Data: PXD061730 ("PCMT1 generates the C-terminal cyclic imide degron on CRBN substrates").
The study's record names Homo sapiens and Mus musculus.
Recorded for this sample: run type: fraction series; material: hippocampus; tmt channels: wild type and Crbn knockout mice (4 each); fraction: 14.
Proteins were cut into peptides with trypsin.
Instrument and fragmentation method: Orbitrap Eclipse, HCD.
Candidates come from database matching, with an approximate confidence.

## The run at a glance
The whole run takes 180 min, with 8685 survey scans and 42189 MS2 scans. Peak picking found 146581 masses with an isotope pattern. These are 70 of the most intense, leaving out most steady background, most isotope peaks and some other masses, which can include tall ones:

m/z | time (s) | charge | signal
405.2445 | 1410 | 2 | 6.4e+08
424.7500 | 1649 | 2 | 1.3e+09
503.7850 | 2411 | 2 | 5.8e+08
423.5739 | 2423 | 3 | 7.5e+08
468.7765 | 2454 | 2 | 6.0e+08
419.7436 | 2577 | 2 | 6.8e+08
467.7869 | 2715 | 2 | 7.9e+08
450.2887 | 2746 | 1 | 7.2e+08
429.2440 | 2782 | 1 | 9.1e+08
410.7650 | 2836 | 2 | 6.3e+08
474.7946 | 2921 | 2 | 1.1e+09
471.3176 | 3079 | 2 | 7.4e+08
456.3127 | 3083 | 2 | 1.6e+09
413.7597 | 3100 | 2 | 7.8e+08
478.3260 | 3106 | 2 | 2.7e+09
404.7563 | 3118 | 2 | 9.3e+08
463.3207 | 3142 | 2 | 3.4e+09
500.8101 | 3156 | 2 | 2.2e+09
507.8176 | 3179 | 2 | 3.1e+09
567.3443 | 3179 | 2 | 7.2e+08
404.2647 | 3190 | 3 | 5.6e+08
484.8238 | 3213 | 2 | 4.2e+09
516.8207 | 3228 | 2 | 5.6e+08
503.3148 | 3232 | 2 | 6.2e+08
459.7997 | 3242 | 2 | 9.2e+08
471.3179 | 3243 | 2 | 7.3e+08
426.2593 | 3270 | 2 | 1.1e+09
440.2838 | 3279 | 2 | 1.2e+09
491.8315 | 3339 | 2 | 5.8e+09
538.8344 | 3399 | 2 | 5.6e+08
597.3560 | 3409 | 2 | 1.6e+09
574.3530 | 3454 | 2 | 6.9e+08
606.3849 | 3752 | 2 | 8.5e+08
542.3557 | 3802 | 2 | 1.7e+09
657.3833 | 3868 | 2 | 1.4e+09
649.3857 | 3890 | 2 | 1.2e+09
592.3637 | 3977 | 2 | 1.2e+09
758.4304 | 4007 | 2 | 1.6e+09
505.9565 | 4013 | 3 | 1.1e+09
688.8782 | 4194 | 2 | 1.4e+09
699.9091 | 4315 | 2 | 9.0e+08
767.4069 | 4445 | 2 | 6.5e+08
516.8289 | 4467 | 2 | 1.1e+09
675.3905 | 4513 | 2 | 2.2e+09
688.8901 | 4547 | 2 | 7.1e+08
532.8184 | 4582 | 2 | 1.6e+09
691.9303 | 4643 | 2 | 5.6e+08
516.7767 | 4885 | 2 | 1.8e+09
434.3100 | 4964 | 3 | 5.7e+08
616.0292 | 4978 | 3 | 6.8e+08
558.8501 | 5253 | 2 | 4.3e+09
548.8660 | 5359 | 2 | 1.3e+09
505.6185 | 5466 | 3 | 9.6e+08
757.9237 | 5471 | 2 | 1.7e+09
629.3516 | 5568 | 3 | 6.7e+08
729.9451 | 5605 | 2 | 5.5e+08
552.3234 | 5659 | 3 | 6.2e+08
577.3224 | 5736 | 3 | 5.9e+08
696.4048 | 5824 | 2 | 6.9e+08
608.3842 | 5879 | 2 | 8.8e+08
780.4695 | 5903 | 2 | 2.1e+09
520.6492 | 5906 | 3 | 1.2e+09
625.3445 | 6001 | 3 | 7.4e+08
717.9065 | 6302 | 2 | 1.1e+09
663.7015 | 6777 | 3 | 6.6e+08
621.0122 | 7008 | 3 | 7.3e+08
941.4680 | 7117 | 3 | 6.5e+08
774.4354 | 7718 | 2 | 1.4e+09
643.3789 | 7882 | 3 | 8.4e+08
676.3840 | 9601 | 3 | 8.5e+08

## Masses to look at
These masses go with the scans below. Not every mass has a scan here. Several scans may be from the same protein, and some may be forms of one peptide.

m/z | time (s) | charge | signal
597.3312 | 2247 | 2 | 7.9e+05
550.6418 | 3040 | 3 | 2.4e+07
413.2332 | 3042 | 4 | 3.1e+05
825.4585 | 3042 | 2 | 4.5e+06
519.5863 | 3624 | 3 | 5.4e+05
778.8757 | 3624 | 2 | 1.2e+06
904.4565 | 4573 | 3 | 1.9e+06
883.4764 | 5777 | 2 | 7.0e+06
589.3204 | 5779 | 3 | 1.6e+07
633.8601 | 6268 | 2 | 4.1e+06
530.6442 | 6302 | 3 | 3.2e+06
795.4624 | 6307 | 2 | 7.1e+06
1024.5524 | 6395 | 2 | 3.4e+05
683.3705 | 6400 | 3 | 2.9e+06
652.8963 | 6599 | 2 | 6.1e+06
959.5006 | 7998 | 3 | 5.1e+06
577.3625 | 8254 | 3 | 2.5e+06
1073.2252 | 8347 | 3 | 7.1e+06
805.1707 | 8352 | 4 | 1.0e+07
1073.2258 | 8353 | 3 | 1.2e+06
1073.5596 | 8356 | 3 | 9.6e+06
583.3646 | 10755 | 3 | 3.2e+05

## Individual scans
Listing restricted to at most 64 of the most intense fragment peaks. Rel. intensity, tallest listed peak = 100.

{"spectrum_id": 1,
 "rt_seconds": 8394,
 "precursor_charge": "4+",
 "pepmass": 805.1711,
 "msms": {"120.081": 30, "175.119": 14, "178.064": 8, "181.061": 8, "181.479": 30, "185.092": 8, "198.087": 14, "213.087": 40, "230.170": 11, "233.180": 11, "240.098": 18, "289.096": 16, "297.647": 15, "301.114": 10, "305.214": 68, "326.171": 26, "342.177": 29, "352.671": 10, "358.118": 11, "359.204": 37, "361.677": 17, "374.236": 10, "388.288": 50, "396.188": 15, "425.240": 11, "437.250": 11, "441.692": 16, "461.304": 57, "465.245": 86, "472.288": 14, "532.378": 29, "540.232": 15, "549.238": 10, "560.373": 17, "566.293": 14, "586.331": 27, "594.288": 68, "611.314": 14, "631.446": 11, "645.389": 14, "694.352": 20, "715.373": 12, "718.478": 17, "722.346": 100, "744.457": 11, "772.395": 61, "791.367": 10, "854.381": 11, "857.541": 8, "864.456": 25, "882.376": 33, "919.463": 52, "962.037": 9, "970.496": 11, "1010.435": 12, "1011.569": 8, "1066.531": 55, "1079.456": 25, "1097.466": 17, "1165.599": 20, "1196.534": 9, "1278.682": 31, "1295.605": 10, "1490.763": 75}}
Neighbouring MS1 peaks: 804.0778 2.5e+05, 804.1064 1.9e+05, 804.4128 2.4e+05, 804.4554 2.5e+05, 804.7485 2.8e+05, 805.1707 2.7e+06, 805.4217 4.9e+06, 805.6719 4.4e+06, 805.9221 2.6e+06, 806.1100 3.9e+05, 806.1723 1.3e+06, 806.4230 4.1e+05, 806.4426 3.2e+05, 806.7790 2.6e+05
Match: [TMTpro]-C[Carbamidomethyl]EQC[Carbamidomethyl]QSVVK[TMTpro]PDIVFFGENLPSR
Assignment confidence: 99%
Also possible: nothing close
Annotated peaks: imm F (120.081), y1 (175.119), int(PS) (185.092), int(PD) (213.087), int(QC[Carbamidomethyl]) (289.096), int(GEN) (301.114), whole tag (305.214), int(PDI) (326.171), y3-NH3 (342.177), y3 (359.204), int(PDIV) (425.240), a1 (437.250), b1 (465.245), y4 (472.288), int(VK[TMTpro]) (532.378), a2 (566.293), y5 (586.331), b2 (594.288), int(VVK[TMTpro]) (631.446), int(K[TMTpro]PD) (645.389), a3 (694.352), y6 (715.373), int(SVVK[TMTpro]) (718.478), b3 (722.346), int(VK[TMTpro]PD) (744.457), y7 (772.395), a4 (854.381), b9++ (864.456), b4 (882.376), y8 (919.463), y14++ (962.037), b11++ (970.496), b5 (1010.435), y15++ (1011.569), y9 (1066.531), b6-H2O (1079.456), b6 (1097.466), y10 (1165.599), b7 (1196.534), y11 (1278.682), b8 (1295.605), y13 (1490.763)

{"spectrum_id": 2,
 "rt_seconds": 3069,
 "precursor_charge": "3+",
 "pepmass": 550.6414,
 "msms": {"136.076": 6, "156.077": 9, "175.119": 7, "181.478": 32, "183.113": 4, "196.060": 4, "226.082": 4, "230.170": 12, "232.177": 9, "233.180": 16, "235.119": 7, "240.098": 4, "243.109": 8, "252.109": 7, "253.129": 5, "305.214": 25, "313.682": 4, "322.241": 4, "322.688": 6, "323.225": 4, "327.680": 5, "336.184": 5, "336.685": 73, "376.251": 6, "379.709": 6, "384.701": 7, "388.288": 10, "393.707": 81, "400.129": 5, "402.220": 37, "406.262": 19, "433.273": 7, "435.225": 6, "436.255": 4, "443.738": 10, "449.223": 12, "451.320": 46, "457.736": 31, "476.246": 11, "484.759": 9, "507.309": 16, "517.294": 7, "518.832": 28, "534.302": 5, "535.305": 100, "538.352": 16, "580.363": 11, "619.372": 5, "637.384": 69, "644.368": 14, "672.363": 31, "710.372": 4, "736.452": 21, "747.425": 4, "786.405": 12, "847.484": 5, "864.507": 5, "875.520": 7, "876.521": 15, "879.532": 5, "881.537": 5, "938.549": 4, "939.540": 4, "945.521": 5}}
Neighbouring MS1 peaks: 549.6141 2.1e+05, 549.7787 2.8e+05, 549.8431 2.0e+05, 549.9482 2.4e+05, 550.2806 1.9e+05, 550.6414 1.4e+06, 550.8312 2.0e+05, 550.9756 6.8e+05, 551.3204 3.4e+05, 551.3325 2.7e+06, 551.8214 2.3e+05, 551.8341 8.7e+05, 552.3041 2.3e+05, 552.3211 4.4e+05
Match: [TMTpro]-TEHNQVGEK[TMTpro]
Assignment confidence: 99%
Also possible: nothing close
Annotated peaks: int(NQ) (243.109), int(HN) (252.109), whole tag (305.214), b3-H2O++ (327.680), b3++ (336.685), b4-H2O++ (384.701), b4++ (393.707), b1 (406.262), b5-NH3++ (449.223), y1 (451.320), b5++ (457.736), a2 (507.309), b2-H2O (517.294), b2 (535.305), y2 (580.363), y3-H2O (619.372), y3 (637.384), a3 (644.368), b3 (672.363), y4 (736.452), b4 (786.405), y5-NH3 (847.484), y5 (864.507)

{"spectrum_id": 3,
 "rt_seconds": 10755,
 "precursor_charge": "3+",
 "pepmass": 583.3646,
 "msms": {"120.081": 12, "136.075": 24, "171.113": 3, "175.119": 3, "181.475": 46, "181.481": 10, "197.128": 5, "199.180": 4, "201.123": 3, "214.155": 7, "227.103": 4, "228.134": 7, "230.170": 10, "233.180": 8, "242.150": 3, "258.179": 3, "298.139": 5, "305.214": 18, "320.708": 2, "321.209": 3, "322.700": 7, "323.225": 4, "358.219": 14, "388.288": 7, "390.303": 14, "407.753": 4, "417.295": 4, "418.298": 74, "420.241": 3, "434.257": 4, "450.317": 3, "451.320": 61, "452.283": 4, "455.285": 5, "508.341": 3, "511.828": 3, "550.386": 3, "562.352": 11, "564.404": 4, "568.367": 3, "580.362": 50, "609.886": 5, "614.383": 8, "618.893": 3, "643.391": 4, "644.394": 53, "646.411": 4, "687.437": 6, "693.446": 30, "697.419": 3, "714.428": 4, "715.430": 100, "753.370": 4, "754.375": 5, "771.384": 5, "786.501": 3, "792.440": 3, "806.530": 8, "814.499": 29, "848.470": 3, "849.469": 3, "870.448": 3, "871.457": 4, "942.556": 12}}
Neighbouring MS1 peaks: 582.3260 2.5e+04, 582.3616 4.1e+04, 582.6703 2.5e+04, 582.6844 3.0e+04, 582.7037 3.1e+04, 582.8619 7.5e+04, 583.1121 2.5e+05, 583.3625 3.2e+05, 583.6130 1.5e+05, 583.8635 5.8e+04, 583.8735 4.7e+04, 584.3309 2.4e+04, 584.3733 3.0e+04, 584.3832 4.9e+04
Match: [TMTpro]-LPEAVQLIEK[TMTpro]
Assignment confidence: 99%
Also possible: nothing close
Annotated peaks: int(AV) (171.113), int(QL-CO) (214.155), int(PE) (227.103), int(VQ) (228.134), int(QL) (242.150), int(PEA) (298.139), whole tag (305.214), a1 (390.303), b1 (418.298), y1 (451.320), y2-H2O (562.352), y2 (580.362), b3 (644.394), a4 (687.437), y3 (693.446), b4-H2O (697.419), b4 (715.430), a5 (786.501), y4 (806.530), b5 (814.499), b6 (942.556)

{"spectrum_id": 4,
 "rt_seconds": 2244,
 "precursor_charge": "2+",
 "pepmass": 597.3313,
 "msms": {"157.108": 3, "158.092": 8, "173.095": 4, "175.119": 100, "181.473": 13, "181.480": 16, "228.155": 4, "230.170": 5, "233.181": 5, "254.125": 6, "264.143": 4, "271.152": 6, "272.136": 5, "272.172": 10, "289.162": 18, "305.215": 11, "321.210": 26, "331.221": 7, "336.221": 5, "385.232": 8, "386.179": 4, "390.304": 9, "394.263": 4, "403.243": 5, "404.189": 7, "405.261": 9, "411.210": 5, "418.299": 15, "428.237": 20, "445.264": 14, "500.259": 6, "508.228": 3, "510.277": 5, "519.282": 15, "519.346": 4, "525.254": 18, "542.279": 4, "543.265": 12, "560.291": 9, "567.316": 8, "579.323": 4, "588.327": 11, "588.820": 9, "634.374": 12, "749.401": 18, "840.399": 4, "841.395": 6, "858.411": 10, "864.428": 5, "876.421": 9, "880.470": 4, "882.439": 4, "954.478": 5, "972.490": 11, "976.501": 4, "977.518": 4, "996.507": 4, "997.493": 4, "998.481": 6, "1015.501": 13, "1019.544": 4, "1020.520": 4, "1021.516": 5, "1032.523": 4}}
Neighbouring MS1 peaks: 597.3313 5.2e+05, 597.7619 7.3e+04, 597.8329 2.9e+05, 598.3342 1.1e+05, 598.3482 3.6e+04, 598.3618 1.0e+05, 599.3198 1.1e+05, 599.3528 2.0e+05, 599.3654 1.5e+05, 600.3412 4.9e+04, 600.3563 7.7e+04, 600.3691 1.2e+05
Match: [TMTpro]-ITDDNRR
Assignment confidence: 99%
Also possible: nothing close
Annotated peaks: y1-H2O (157.108), y1-NH3 (158.092), y1 (175.119), int(NR) (271.152), y4-NH3++ (272.136), whole tag (305.215), y2 (331.221), int(DNR) (386.179), a1 (390.304), b1 (418.299), y3-NH3 (428.237), y3 (445.264), b6++ (510.277), b2 (519.346), y4-H2O (542.279), y4-NH3 (543.265), y4 (560.291), p-H2O++ (588.327), p-NH3++ (588.820), b3 (634.374), b4 (749.401), b6 (1019.544)

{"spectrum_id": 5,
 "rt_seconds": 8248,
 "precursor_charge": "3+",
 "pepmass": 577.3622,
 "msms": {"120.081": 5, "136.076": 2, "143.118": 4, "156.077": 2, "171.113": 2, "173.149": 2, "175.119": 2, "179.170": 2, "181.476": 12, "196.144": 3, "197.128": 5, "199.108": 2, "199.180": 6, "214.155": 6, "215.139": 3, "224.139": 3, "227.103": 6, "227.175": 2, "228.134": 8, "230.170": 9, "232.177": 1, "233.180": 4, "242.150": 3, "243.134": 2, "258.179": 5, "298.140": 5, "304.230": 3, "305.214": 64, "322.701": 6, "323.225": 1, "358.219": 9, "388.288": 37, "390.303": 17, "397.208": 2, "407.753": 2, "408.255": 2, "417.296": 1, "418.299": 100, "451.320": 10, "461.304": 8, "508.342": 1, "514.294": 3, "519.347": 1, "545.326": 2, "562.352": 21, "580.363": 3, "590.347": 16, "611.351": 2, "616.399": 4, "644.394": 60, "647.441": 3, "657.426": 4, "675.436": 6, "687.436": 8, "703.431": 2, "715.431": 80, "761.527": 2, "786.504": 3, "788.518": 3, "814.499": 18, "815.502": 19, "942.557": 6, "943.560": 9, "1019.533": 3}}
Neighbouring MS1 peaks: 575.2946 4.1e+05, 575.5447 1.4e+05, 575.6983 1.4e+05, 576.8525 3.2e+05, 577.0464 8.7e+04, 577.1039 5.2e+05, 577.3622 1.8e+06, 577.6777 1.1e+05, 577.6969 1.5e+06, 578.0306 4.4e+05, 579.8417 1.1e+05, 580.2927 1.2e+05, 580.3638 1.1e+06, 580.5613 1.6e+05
Relative to scan 3, this peptide measures about 18.01 Da lighter. Shared peaks include that scan's b1, b3, b4, b5, b6 and y1. Moved by the same mass: that scan's y2 to 562.352, y3 to 675.436, y4 to 788.518.
Match: [TMTpro]-LPEAVQLIE[Dehydrated]K[TMTpro]
Assignment confidence: 90%
Also possible: nothing close
Annotated peaks: int(AV-CO) (143.118), int(AV) (171.113), int(PE-CO) (199.108), int(LI-CO) (199.180), int(QL-CO) (214.155), int(PE) (227.103), int(LI) (227.175), int(VQ) (228.134), int(QL) (242.150), int(PEA) (298.140), whole tag (305.214), a1 (390.303), int(PEAV) (397.208), b1 (418.299), y1 (451.320), y2-NH3 (545.326), y2 (562.352), a3 (616.399), b3 (644.394), y3-H2O (657.426), y3 (675.436), a4 (687.436), b4 (715.431), a5 (786.504), y4 (788.518), b5 (814.499), b6 (942.557)

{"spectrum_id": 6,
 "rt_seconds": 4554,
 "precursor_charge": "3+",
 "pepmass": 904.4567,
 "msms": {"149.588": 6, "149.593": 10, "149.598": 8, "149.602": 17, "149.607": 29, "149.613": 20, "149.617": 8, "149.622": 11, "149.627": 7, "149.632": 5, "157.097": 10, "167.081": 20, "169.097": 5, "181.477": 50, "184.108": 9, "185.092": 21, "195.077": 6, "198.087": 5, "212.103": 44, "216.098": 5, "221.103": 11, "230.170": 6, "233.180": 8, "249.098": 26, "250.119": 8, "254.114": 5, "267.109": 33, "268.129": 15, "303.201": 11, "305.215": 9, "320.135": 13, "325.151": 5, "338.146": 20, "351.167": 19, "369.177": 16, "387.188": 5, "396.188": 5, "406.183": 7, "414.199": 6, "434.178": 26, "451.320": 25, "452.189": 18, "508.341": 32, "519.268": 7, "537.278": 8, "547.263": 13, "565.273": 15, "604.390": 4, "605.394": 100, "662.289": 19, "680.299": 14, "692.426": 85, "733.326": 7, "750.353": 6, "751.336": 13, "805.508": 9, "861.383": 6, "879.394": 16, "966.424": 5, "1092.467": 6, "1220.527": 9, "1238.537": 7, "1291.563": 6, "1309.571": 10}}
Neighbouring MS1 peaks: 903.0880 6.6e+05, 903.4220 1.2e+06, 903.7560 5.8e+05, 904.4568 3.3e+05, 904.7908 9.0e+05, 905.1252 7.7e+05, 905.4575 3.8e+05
Match: EHANIDAQSGSQAPNPSTTISPGK[TMTpro]
Assignment confidence: 99%
Also possible: nothing close
Annotated peaks: int(PS-CO) (157.097), int(PS-H2O) (167.081), int(AP) (169.097), int(PN-CO) (184.108), int(PS) (185.092), int(QS-H2O) (198.087), int(PN) (212.103), int(QS) (216.098), b2-H2O (249.098), b2 (267.109), y3++ (303.201), whole tag (305.215), b3-H2O (320.135), b3 (338.146), int(PSTT) (387.188), int(PNPS) (396.188), int(ANID) (414.199), b4-H2O (434.178), y1 (451.320), b4 (452.189), y2 (508.341), a5 (537.278), b5-H2O (547.263), b5 (565.273), y3 (605.394), b6-H2O (662.289), b6 (680.299), y4 (692.426), b7-H2O (733.326), b7 (751.336), y5 (805.508), b8-H2O (861.383), b8 (879.394), b9 (966.424), b11-H2O (1092.467), b12-H2O (1220.527), b12 (1238.537), b13-H2O (1291.563), b13 (1309.571)

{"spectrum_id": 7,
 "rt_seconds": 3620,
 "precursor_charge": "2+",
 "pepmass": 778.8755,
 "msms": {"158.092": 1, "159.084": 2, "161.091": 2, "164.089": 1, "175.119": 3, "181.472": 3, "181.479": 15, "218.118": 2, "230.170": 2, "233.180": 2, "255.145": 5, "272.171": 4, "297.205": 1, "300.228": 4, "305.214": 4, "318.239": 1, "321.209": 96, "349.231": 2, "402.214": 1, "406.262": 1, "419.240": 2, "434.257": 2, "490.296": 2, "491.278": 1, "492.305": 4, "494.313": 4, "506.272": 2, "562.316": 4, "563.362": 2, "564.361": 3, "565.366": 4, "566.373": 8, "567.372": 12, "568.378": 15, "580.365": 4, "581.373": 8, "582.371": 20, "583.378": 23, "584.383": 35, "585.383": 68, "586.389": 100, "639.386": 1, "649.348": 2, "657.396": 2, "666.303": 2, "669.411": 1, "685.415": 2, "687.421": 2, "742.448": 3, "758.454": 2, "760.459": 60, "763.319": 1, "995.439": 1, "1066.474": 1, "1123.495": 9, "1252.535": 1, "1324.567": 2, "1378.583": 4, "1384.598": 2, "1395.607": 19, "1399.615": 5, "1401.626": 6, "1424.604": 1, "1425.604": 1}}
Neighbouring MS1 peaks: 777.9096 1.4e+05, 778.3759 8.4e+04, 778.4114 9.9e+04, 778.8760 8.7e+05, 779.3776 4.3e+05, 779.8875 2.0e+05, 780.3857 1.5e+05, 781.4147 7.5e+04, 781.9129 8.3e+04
Match: [TMTpro]-EGASQNC[Carbamidomethyl]SFPR
Assignment confidence: 90%
Also possible: nothing close
Annotated peaks: y1-NH3 (158.092), y1 (175.119), y2-NH3 (255.145), y2 (272.171), whole tag (305.214), y3-NH3 (402.214), a1 (406.262), y3 (419.240), b1 (434.257), b2 (491.278), y4 (506.272), b3 (562.316), b4 (649.348), y5 (666.303), y6-NH3 (763.319), y8 (995.439), y9 (1066.474), y10 (1123.495)

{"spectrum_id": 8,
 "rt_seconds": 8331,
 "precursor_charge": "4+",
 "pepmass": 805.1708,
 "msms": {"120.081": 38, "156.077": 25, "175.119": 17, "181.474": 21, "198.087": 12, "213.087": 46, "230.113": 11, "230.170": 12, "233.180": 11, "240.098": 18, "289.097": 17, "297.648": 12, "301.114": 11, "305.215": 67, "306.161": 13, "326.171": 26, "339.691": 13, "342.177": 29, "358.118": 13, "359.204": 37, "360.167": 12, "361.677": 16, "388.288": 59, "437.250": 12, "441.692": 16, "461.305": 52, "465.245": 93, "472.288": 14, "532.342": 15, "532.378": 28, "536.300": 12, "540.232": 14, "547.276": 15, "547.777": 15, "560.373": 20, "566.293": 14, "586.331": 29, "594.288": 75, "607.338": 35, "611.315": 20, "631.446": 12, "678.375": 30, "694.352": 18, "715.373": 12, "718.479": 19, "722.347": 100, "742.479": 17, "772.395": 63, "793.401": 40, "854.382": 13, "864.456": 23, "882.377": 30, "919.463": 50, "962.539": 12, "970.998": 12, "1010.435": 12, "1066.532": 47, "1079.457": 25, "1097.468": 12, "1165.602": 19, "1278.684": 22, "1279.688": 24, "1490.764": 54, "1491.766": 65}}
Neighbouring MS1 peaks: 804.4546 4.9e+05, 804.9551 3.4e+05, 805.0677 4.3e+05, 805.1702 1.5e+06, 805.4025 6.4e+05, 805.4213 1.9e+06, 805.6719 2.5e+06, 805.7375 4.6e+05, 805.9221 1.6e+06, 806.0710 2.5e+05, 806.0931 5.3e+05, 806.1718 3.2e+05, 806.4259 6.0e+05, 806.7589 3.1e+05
The same precursor as scan 1. Shared peaks include scan 1's y5, y6, y7, y8, y9, y10, y11 and y13.
Match: [TMTpro]-C[Carbamidomethyl]EQC[Carbamidomethyl]QSVVK[TMTpro]PDIVFFGENLPSR
Assignment confidence: 99%
Also possible: nothing close
Annotated peaks: imm F (120.081), y1 (175.119), int(PD) (213.087), int(QC[Carbamidomethyl]) (289.097), int(GEN) (301.114), whole tag (305.215), int(PDI) (326.171), y3-NH3 (342.177), y3 (359.204), a1 (437.250), b1 (465.245), y4 (472.288), int(VK[TMTpro]) (532.378), a2 (566.293), y5 (586.331), b2 (594.288), int(VVK[TMTpro]) (631.446), a3 (694.352), y6 (715.373), int(SVVK[TMTpro]) (718.479), b3 (722.347), y7 (772.395), a4 (854.382), b9++ (864.456), b4 (882.377), y8 (919.463), b5 (1010.435), y9 (1066.532), b6-H2O (1079.457), b6 (1097.468), y10 (1165.602), y11 (1278.684), y11 isotope (1279.688), y13 (1490.764), y13 isotope (1491.766)

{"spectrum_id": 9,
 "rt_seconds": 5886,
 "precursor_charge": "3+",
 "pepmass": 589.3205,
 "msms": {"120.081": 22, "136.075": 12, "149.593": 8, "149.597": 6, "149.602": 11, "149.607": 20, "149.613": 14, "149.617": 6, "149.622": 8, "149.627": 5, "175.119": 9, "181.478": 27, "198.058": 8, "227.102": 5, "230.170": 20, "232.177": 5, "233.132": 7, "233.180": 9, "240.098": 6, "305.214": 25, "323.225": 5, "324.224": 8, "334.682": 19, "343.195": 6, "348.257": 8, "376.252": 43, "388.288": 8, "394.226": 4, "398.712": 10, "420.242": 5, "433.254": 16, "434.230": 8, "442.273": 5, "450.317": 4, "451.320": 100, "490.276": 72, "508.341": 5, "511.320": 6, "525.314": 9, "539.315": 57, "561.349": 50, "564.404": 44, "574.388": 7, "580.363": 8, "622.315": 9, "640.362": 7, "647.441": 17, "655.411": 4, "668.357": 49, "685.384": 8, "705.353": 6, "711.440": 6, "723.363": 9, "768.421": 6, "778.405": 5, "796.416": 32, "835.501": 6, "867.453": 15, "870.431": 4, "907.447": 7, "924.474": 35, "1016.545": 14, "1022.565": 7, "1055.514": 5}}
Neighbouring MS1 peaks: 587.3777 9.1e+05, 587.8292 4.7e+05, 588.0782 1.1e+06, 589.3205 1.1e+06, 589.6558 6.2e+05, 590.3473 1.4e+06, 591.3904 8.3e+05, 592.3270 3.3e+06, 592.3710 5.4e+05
Match: [TMTpro]-AYEQAGMM[Oxidation]LK[TMTpro]
Assignment confidence: 98%
Also possible: nothing close
Annotated peaks: imm Y (136.075), whole tag (305.214), a1 (348.257), b1 (376.252), y1 (451.320), a2 (511.320), b2 (539.315), y2 (564.404), a3 (640.362), y3-CH4SO (647.441), b3 (668.357), y3 (711.440), a4 (768.421), b4-H2O (778.405), b4 (796.416), y5-CH4SO (835.501), b5 (867.453), b6-NH3 (907.447), b6 (924.474), b7 (1055.514)

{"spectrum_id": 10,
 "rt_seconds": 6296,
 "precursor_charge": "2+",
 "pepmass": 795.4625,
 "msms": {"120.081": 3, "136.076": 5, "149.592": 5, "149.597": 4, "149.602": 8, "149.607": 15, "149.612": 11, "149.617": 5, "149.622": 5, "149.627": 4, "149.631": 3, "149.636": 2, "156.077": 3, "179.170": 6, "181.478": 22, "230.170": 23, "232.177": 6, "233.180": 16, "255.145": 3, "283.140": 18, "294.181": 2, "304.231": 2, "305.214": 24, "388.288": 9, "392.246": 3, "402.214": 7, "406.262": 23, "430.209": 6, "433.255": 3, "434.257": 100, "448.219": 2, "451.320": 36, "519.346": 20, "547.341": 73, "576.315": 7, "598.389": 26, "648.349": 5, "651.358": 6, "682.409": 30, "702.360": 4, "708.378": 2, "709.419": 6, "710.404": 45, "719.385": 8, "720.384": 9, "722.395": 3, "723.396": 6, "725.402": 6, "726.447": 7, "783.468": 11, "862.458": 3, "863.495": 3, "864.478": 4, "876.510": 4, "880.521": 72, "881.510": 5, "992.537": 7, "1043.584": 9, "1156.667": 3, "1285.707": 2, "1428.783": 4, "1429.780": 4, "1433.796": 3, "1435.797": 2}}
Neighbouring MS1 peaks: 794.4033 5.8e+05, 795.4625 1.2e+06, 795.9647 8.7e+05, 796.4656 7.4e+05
Match: [TMTpro]-ELYPGQFK[TMTpro]
Assignment confidence: 99%
Also possible: nothing close
Annotated peaks: imm F (120.081), imm Y (136.076), int(PGQ) (283.140), whole tag (305.214), a1 (406.262), int(PGQF) (430.209), b1 (434.257), y1 (451.320), a2 (519.346), b2 (547.341), y2 (598.389), a3 (682.409), y3-NH3 (709.419), b3 (710.404), y3 (726.447), y4 (783.468), y5-NH3 (863.495), b5 (864.478), y5 (880.521), b6 (992.537), y6 (1043.584), y7 (1156.667)

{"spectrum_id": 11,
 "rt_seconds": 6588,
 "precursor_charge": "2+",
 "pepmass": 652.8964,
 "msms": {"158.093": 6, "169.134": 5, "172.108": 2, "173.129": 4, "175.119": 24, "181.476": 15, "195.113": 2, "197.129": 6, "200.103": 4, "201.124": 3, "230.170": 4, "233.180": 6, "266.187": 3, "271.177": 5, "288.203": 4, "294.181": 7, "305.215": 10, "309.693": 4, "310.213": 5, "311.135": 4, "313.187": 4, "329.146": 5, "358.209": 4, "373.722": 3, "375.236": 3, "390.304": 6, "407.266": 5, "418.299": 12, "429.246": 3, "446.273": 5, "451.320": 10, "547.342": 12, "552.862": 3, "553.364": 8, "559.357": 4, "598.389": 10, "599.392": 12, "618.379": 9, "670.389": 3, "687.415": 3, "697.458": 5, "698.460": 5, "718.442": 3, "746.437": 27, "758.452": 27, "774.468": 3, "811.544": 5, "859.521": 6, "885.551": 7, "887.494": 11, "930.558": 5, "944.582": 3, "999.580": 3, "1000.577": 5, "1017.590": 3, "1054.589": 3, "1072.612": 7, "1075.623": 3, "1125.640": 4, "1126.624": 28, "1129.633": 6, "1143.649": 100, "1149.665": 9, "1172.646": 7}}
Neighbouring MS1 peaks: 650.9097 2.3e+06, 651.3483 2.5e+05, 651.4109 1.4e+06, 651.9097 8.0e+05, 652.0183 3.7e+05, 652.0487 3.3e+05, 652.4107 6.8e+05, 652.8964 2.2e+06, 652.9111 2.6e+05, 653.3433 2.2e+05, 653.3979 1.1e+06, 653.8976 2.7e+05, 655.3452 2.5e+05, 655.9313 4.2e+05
Match: [TMTpro]-LEAQLASLR
Assignment confidence: 99%
Also possible: nothing close
Annotated peaks: y1-NH3 (158.093), y1 (175.119), y2-NH3 (271.177), y2 (288.203), whole tag (305.215), int(EAQ-H2O) (311.135), int(AQL) (313.187), int(EAQ) (329.146), y3-NH3 (358.209), y3 (375.236), a1 (390.304), b1 (418.299), y4-NH3 (429.246), y4 (446.273), b2 (547.342), y5 (559.357), b3 (618.379), y6-NH3 (670.389), y6 (687.415), a4 (718.442), b4 (746.437), y7 (758.452), b5 (859.521), y8 (887.494), b6 (930.558), b7-H2O (999.580), b7 (1017.590)

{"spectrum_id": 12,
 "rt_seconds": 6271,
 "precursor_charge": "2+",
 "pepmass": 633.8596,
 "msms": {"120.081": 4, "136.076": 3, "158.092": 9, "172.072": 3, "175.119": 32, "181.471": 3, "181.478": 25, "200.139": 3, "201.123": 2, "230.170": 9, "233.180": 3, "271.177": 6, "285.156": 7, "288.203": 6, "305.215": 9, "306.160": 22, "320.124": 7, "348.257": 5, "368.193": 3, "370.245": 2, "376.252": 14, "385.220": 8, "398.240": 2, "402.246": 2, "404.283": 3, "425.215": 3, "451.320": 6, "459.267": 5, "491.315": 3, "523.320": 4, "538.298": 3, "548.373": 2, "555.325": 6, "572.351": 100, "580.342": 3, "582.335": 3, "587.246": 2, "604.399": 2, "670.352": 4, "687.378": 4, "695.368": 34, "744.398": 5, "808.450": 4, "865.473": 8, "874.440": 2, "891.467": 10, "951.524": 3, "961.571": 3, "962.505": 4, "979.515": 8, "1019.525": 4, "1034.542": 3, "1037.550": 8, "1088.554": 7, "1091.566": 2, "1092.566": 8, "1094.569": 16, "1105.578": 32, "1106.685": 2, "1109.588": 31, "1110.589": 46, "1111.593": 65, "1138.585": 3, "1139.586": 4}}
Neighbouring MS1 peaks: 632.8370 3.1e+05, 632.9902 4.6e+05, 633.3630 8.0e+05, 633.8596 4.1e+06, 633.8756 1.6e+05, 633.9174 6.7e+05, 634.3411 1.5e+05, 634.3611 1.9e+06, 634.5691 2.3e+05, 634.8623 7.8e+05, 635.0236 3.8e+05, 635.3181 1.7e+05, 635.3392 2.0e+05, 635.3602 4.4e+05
Match: [TMTpro]-AFGDLGNLR
Assignment confidence: 99%
Also possible: nothing close
Annotated peaks: imm F (120.081), y1-NH3 (158.092), int(GN) (172.072), y1 (175.119), y2-NH3 (271.177), int(LGN) (285.156), y2 (288.203), whole tag (305.215), int(FGD) (320.124), a1 (348.257), b1 (376.252), y3-NH3 (385.220), int(LGNL) (398.240), y3 (402.246), y4 (459.267), b2 (523.320), y5-NH3 (555.325), y5 (572.351), b3 (580.342), y6-NH3 (670.352), y6 (687.378), b4 (695.368), y7 (744.398), b5 (808.450), b6 (865.473), y8-NH3 (874.440), y8 (891.467), a7 (951.524), b7 (979.515)

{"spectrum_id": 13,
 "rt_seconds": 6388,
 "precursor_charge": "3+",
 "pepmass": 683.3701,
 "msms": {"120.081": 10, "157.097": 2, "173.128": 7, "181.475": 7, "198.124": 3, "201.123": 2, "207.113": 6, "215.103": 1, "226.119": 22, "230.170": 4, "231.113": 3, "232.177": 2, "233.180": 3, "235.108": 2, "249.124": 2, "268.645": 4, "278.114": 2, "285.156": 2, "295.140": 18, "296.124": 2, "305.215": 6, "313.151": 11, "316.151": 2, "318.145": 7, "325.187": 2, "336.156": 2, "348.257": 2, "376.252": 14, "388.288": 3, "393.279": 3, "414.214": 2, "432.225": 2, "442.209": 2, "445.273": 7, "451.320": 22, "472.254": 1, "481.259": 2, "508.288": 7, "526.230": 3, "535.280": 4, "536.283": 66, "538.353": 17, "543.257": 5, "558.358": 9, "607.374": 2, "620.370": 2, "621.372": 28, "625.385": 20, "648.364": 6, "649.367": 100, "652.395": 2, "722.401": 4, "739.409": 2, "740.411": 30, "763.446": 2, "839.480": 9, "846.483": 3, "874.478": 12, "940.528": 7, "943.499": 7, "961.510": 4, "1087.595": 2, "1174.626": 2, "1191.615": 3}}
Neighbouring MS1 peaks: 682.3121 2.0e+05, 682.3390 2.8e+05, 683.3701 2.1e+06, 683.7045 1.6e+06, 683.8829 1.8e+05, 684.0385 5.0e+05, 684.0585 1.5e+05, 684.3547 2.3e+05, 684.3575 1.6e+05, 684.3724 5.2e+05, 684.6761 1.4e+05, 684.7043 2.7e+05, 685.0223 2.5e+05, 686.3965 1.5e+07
Match: [TMTpro]-AC[Carbamidomethyl]IPQSFTVDSSK[TMTpro]
Assignment confidence: 99%
Also possible: nothing close
Annotated peaks: imm F (120.081), int(TV-CO) (173.128), int(PQ-CO) (198.124), int(TV) (201.123), int(SF-CO) (207.113), int(VD) (215.103), int(PQ) (226.119), int(FT-H2O) (231.113), int(SF) (235.108), int(FT) (249.124), int(PQS-H2O) (295.140), whole tag (305.215), int(PQS) (313.151), int(TVD) (316.151), int(SFT-H2O) (318.145), int(SFT) (336.156), a1 (348.257), b1 (376.252), y1 (451.320), a2 (508.288), b2 (536.283), y2 (538.353), y3-H2O (607.374), a3 (621.372), y3 (625.385), b3 (649.367), y4-H2O (722.401), y4 (740.411), y5 (839.480), a5 (846.483), b5 (874.478), y6 (940.528), b6-H2O (943.499), b6 (961.510), y7 (1087.595), y8 (1174.626), b8-H2O (1191.615)

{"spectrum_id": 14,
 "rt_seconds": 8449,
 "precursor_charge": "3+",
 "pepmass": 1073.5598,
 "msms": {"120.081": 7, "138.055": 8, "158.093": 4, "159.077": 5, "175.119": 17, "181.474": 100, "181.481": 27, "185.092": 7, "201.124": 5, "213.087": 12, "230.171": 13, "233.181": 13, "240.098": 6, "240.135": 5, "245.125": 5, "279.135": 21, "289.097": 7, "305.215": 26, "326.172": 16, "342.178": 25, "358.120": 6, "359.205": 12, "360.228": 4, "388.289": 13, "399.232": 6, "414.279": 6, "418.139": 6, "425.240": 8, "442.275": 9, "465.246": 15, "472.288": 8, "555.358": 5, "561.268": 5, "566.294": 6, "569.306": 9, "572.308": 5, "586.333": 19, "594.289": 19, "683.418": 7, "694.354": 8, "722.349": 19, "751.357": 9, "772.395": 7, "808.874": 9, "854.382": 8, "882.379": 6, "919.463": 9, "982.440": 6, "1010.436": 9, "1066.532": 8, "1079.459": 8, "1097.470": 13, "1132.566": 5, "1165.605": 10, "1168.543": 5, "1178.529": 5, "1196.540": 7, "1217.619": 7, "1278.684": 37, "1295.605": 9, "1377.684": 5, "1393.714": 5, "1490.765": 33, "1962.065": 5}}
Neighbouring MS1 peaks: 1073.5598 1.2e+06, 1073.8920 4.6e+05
Match: [TMTpro]-C[Carbamidomethyl]EQC[Carbamidomethyl]QSVVK[TMTpro]PDIVFFGENLPSR at M+1
Assignment confidence: 99%
Also possible: nothing close
Annotated peaks: imm F (120.081), y1-NH3 (158.093), y1 (175.119), int(PS) (185.092), int(PD) (213.087), y2-NH3 (245.125), int(QC[Carbamidomethyl]) (289.097), whole tag (305.215), int(PDI) (326.172), y3-NH3 (342.178), y3 (359.205), int(IVF) (360.228), int(EQC[Carbamidomethyl]) (418.139), int(PDIV) (425.240), b1 (465.246), y4 (472.288), a2 (566.294), y5-NH3 (569.306), int(PDIVF) (572.308), y5 (586.333), b2 (594.289), a3 (694.354), b3 (722.349), y7 (772.395), a4 (854.382), b4 (882.379), y8 (919.463), a5 (982.440), b5 (1010.436), y9 (1066.532), b6-H2O (1079.459), b6 (1097.470), y10 (1165.605), a7 (1168.543), b7-H2O (1178.529), b7 (1196.540), y11 (1278.684), b8 (1295.605), y12 (1393.714), y13 (1490.765)

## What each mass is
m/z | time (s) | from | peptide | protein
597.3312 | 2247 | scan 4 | [TMTpro]-ITDDNRR | Flnb
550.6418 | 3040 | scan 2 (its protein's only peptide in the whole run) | [TMTpro]-TEHNQVGEK[TMTpro] | Tmpo (rests on one peptide)
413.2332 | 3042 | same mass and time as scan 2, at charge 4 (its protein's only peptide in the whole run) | [TMTpro]-TEHNQVGEK[TMTpro] | Tmpo (rests on one peptide)
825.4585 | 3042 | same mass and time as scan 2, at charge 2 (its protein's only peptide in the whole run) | [TMTpro]-TEHNQVGEK[TMTpro] | Tmpo (rests on one peptide)
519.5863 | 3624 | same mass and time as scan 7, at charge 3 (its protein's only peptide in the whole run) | [TMTpro]-EGASQNC[Carbamidomethyl]SFPR | Coil (rests on one peptide)
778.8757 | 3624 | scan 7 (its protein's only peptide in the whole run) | [TMTpro]-EGASQNC[Carbamidomethyl]SFPR | Coil (rests on one peptide)
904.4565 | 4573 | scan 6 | EHANIDAQSGSQAPNPSTTISPGK[TMTpro] | Sirt2
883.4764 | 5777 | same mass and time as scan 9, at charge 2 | [TMTpro]-AYEQAGMM[Oxidation]LK[TMTpro] | Napg
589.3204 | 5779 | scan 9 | [TMTpro]-AYEQAGMM[Oxidation]LK[TMTpro] | Napg
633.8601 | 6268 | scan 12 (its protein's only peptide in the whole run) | [TMTpro]-AFGDLGNLR | Slitrk5 (rests on one peptide)
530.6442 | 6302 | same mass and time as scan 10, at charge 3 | [TMTpro]-ELYPGQFK[TMTpro] | Sirt2
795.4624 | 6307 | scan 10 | [TMTpro]-ELYPGQFK[TMTpro] | Sirt2
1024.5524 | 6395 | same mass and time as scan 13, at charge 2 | [TMTpro]-AC[Carbamidomethyl]IPQSFTVDSSK[TMTpro] | Flnb
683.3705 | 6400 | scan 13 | [TMTpro]-AC[Carbamidomethyl]IPQSFTVDSSK[TMTpro] | Flnb
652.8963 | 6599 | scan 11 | [TMTpro]-LEAQLASLR | Sun2
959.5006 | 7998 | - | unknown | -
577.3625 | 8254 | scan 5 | [TMTpro]-LPEAVQLIE[Dehydrated]K[TMTpro] | Napg
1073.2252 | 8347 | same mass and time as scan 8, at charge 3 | [TMTpro]-C[Carbamidomethyl]EQC[Carbamidomethyl]QSVVK[TMTpro]PDIVFFGENLPSR | Sirt2
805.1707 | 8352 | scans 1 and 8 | [TMTpro]-C[Carbamidomethyl]EQC[Carbamidomethyl]QSVVK[TMTpro]PDIVFFGENLPSR | Sirt2
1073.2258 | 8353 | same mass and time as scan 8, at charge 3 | [TMTpro]-C[Carbamidomethyl]EQC[Carbamidomethyl]QSVVK[TMTpro]PDIVFFGENLPSR | Sirt2
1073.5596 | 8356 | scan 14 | [TMTpro]-C[Carbamidomethyl]EQC[Carbamidomethyl]QSVVK[TMTpro]PDIVFFGENLPSR at M+1 | Sirt2
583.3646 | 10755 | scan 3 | [TMTpro]-LPEAVQLIEK[TMTpro] | Napg

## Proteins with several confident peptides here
- Scans 1, 6, 8, 10 and 14: 3 peptides of NAD-dependent protein deacetylase sirtuin-2 (Sirt2, Q8VDQ8). These scans cover residues 137-144, 221-242 and 348-371 of its 389 residues.
- Scans 3, 5 and 9: 2 peptides of Gamma-soluble NSF attachment protein (Napg, Q9CWZ7). These scans cover residues 77-86 and 91-100 of its 312 residues.
- Scans 4 and 13: 2 peptides of Filamin-B (Flnb, Q80X90). These scans cover residues 1437-1449 and 1908-1914 of its 2602 residues.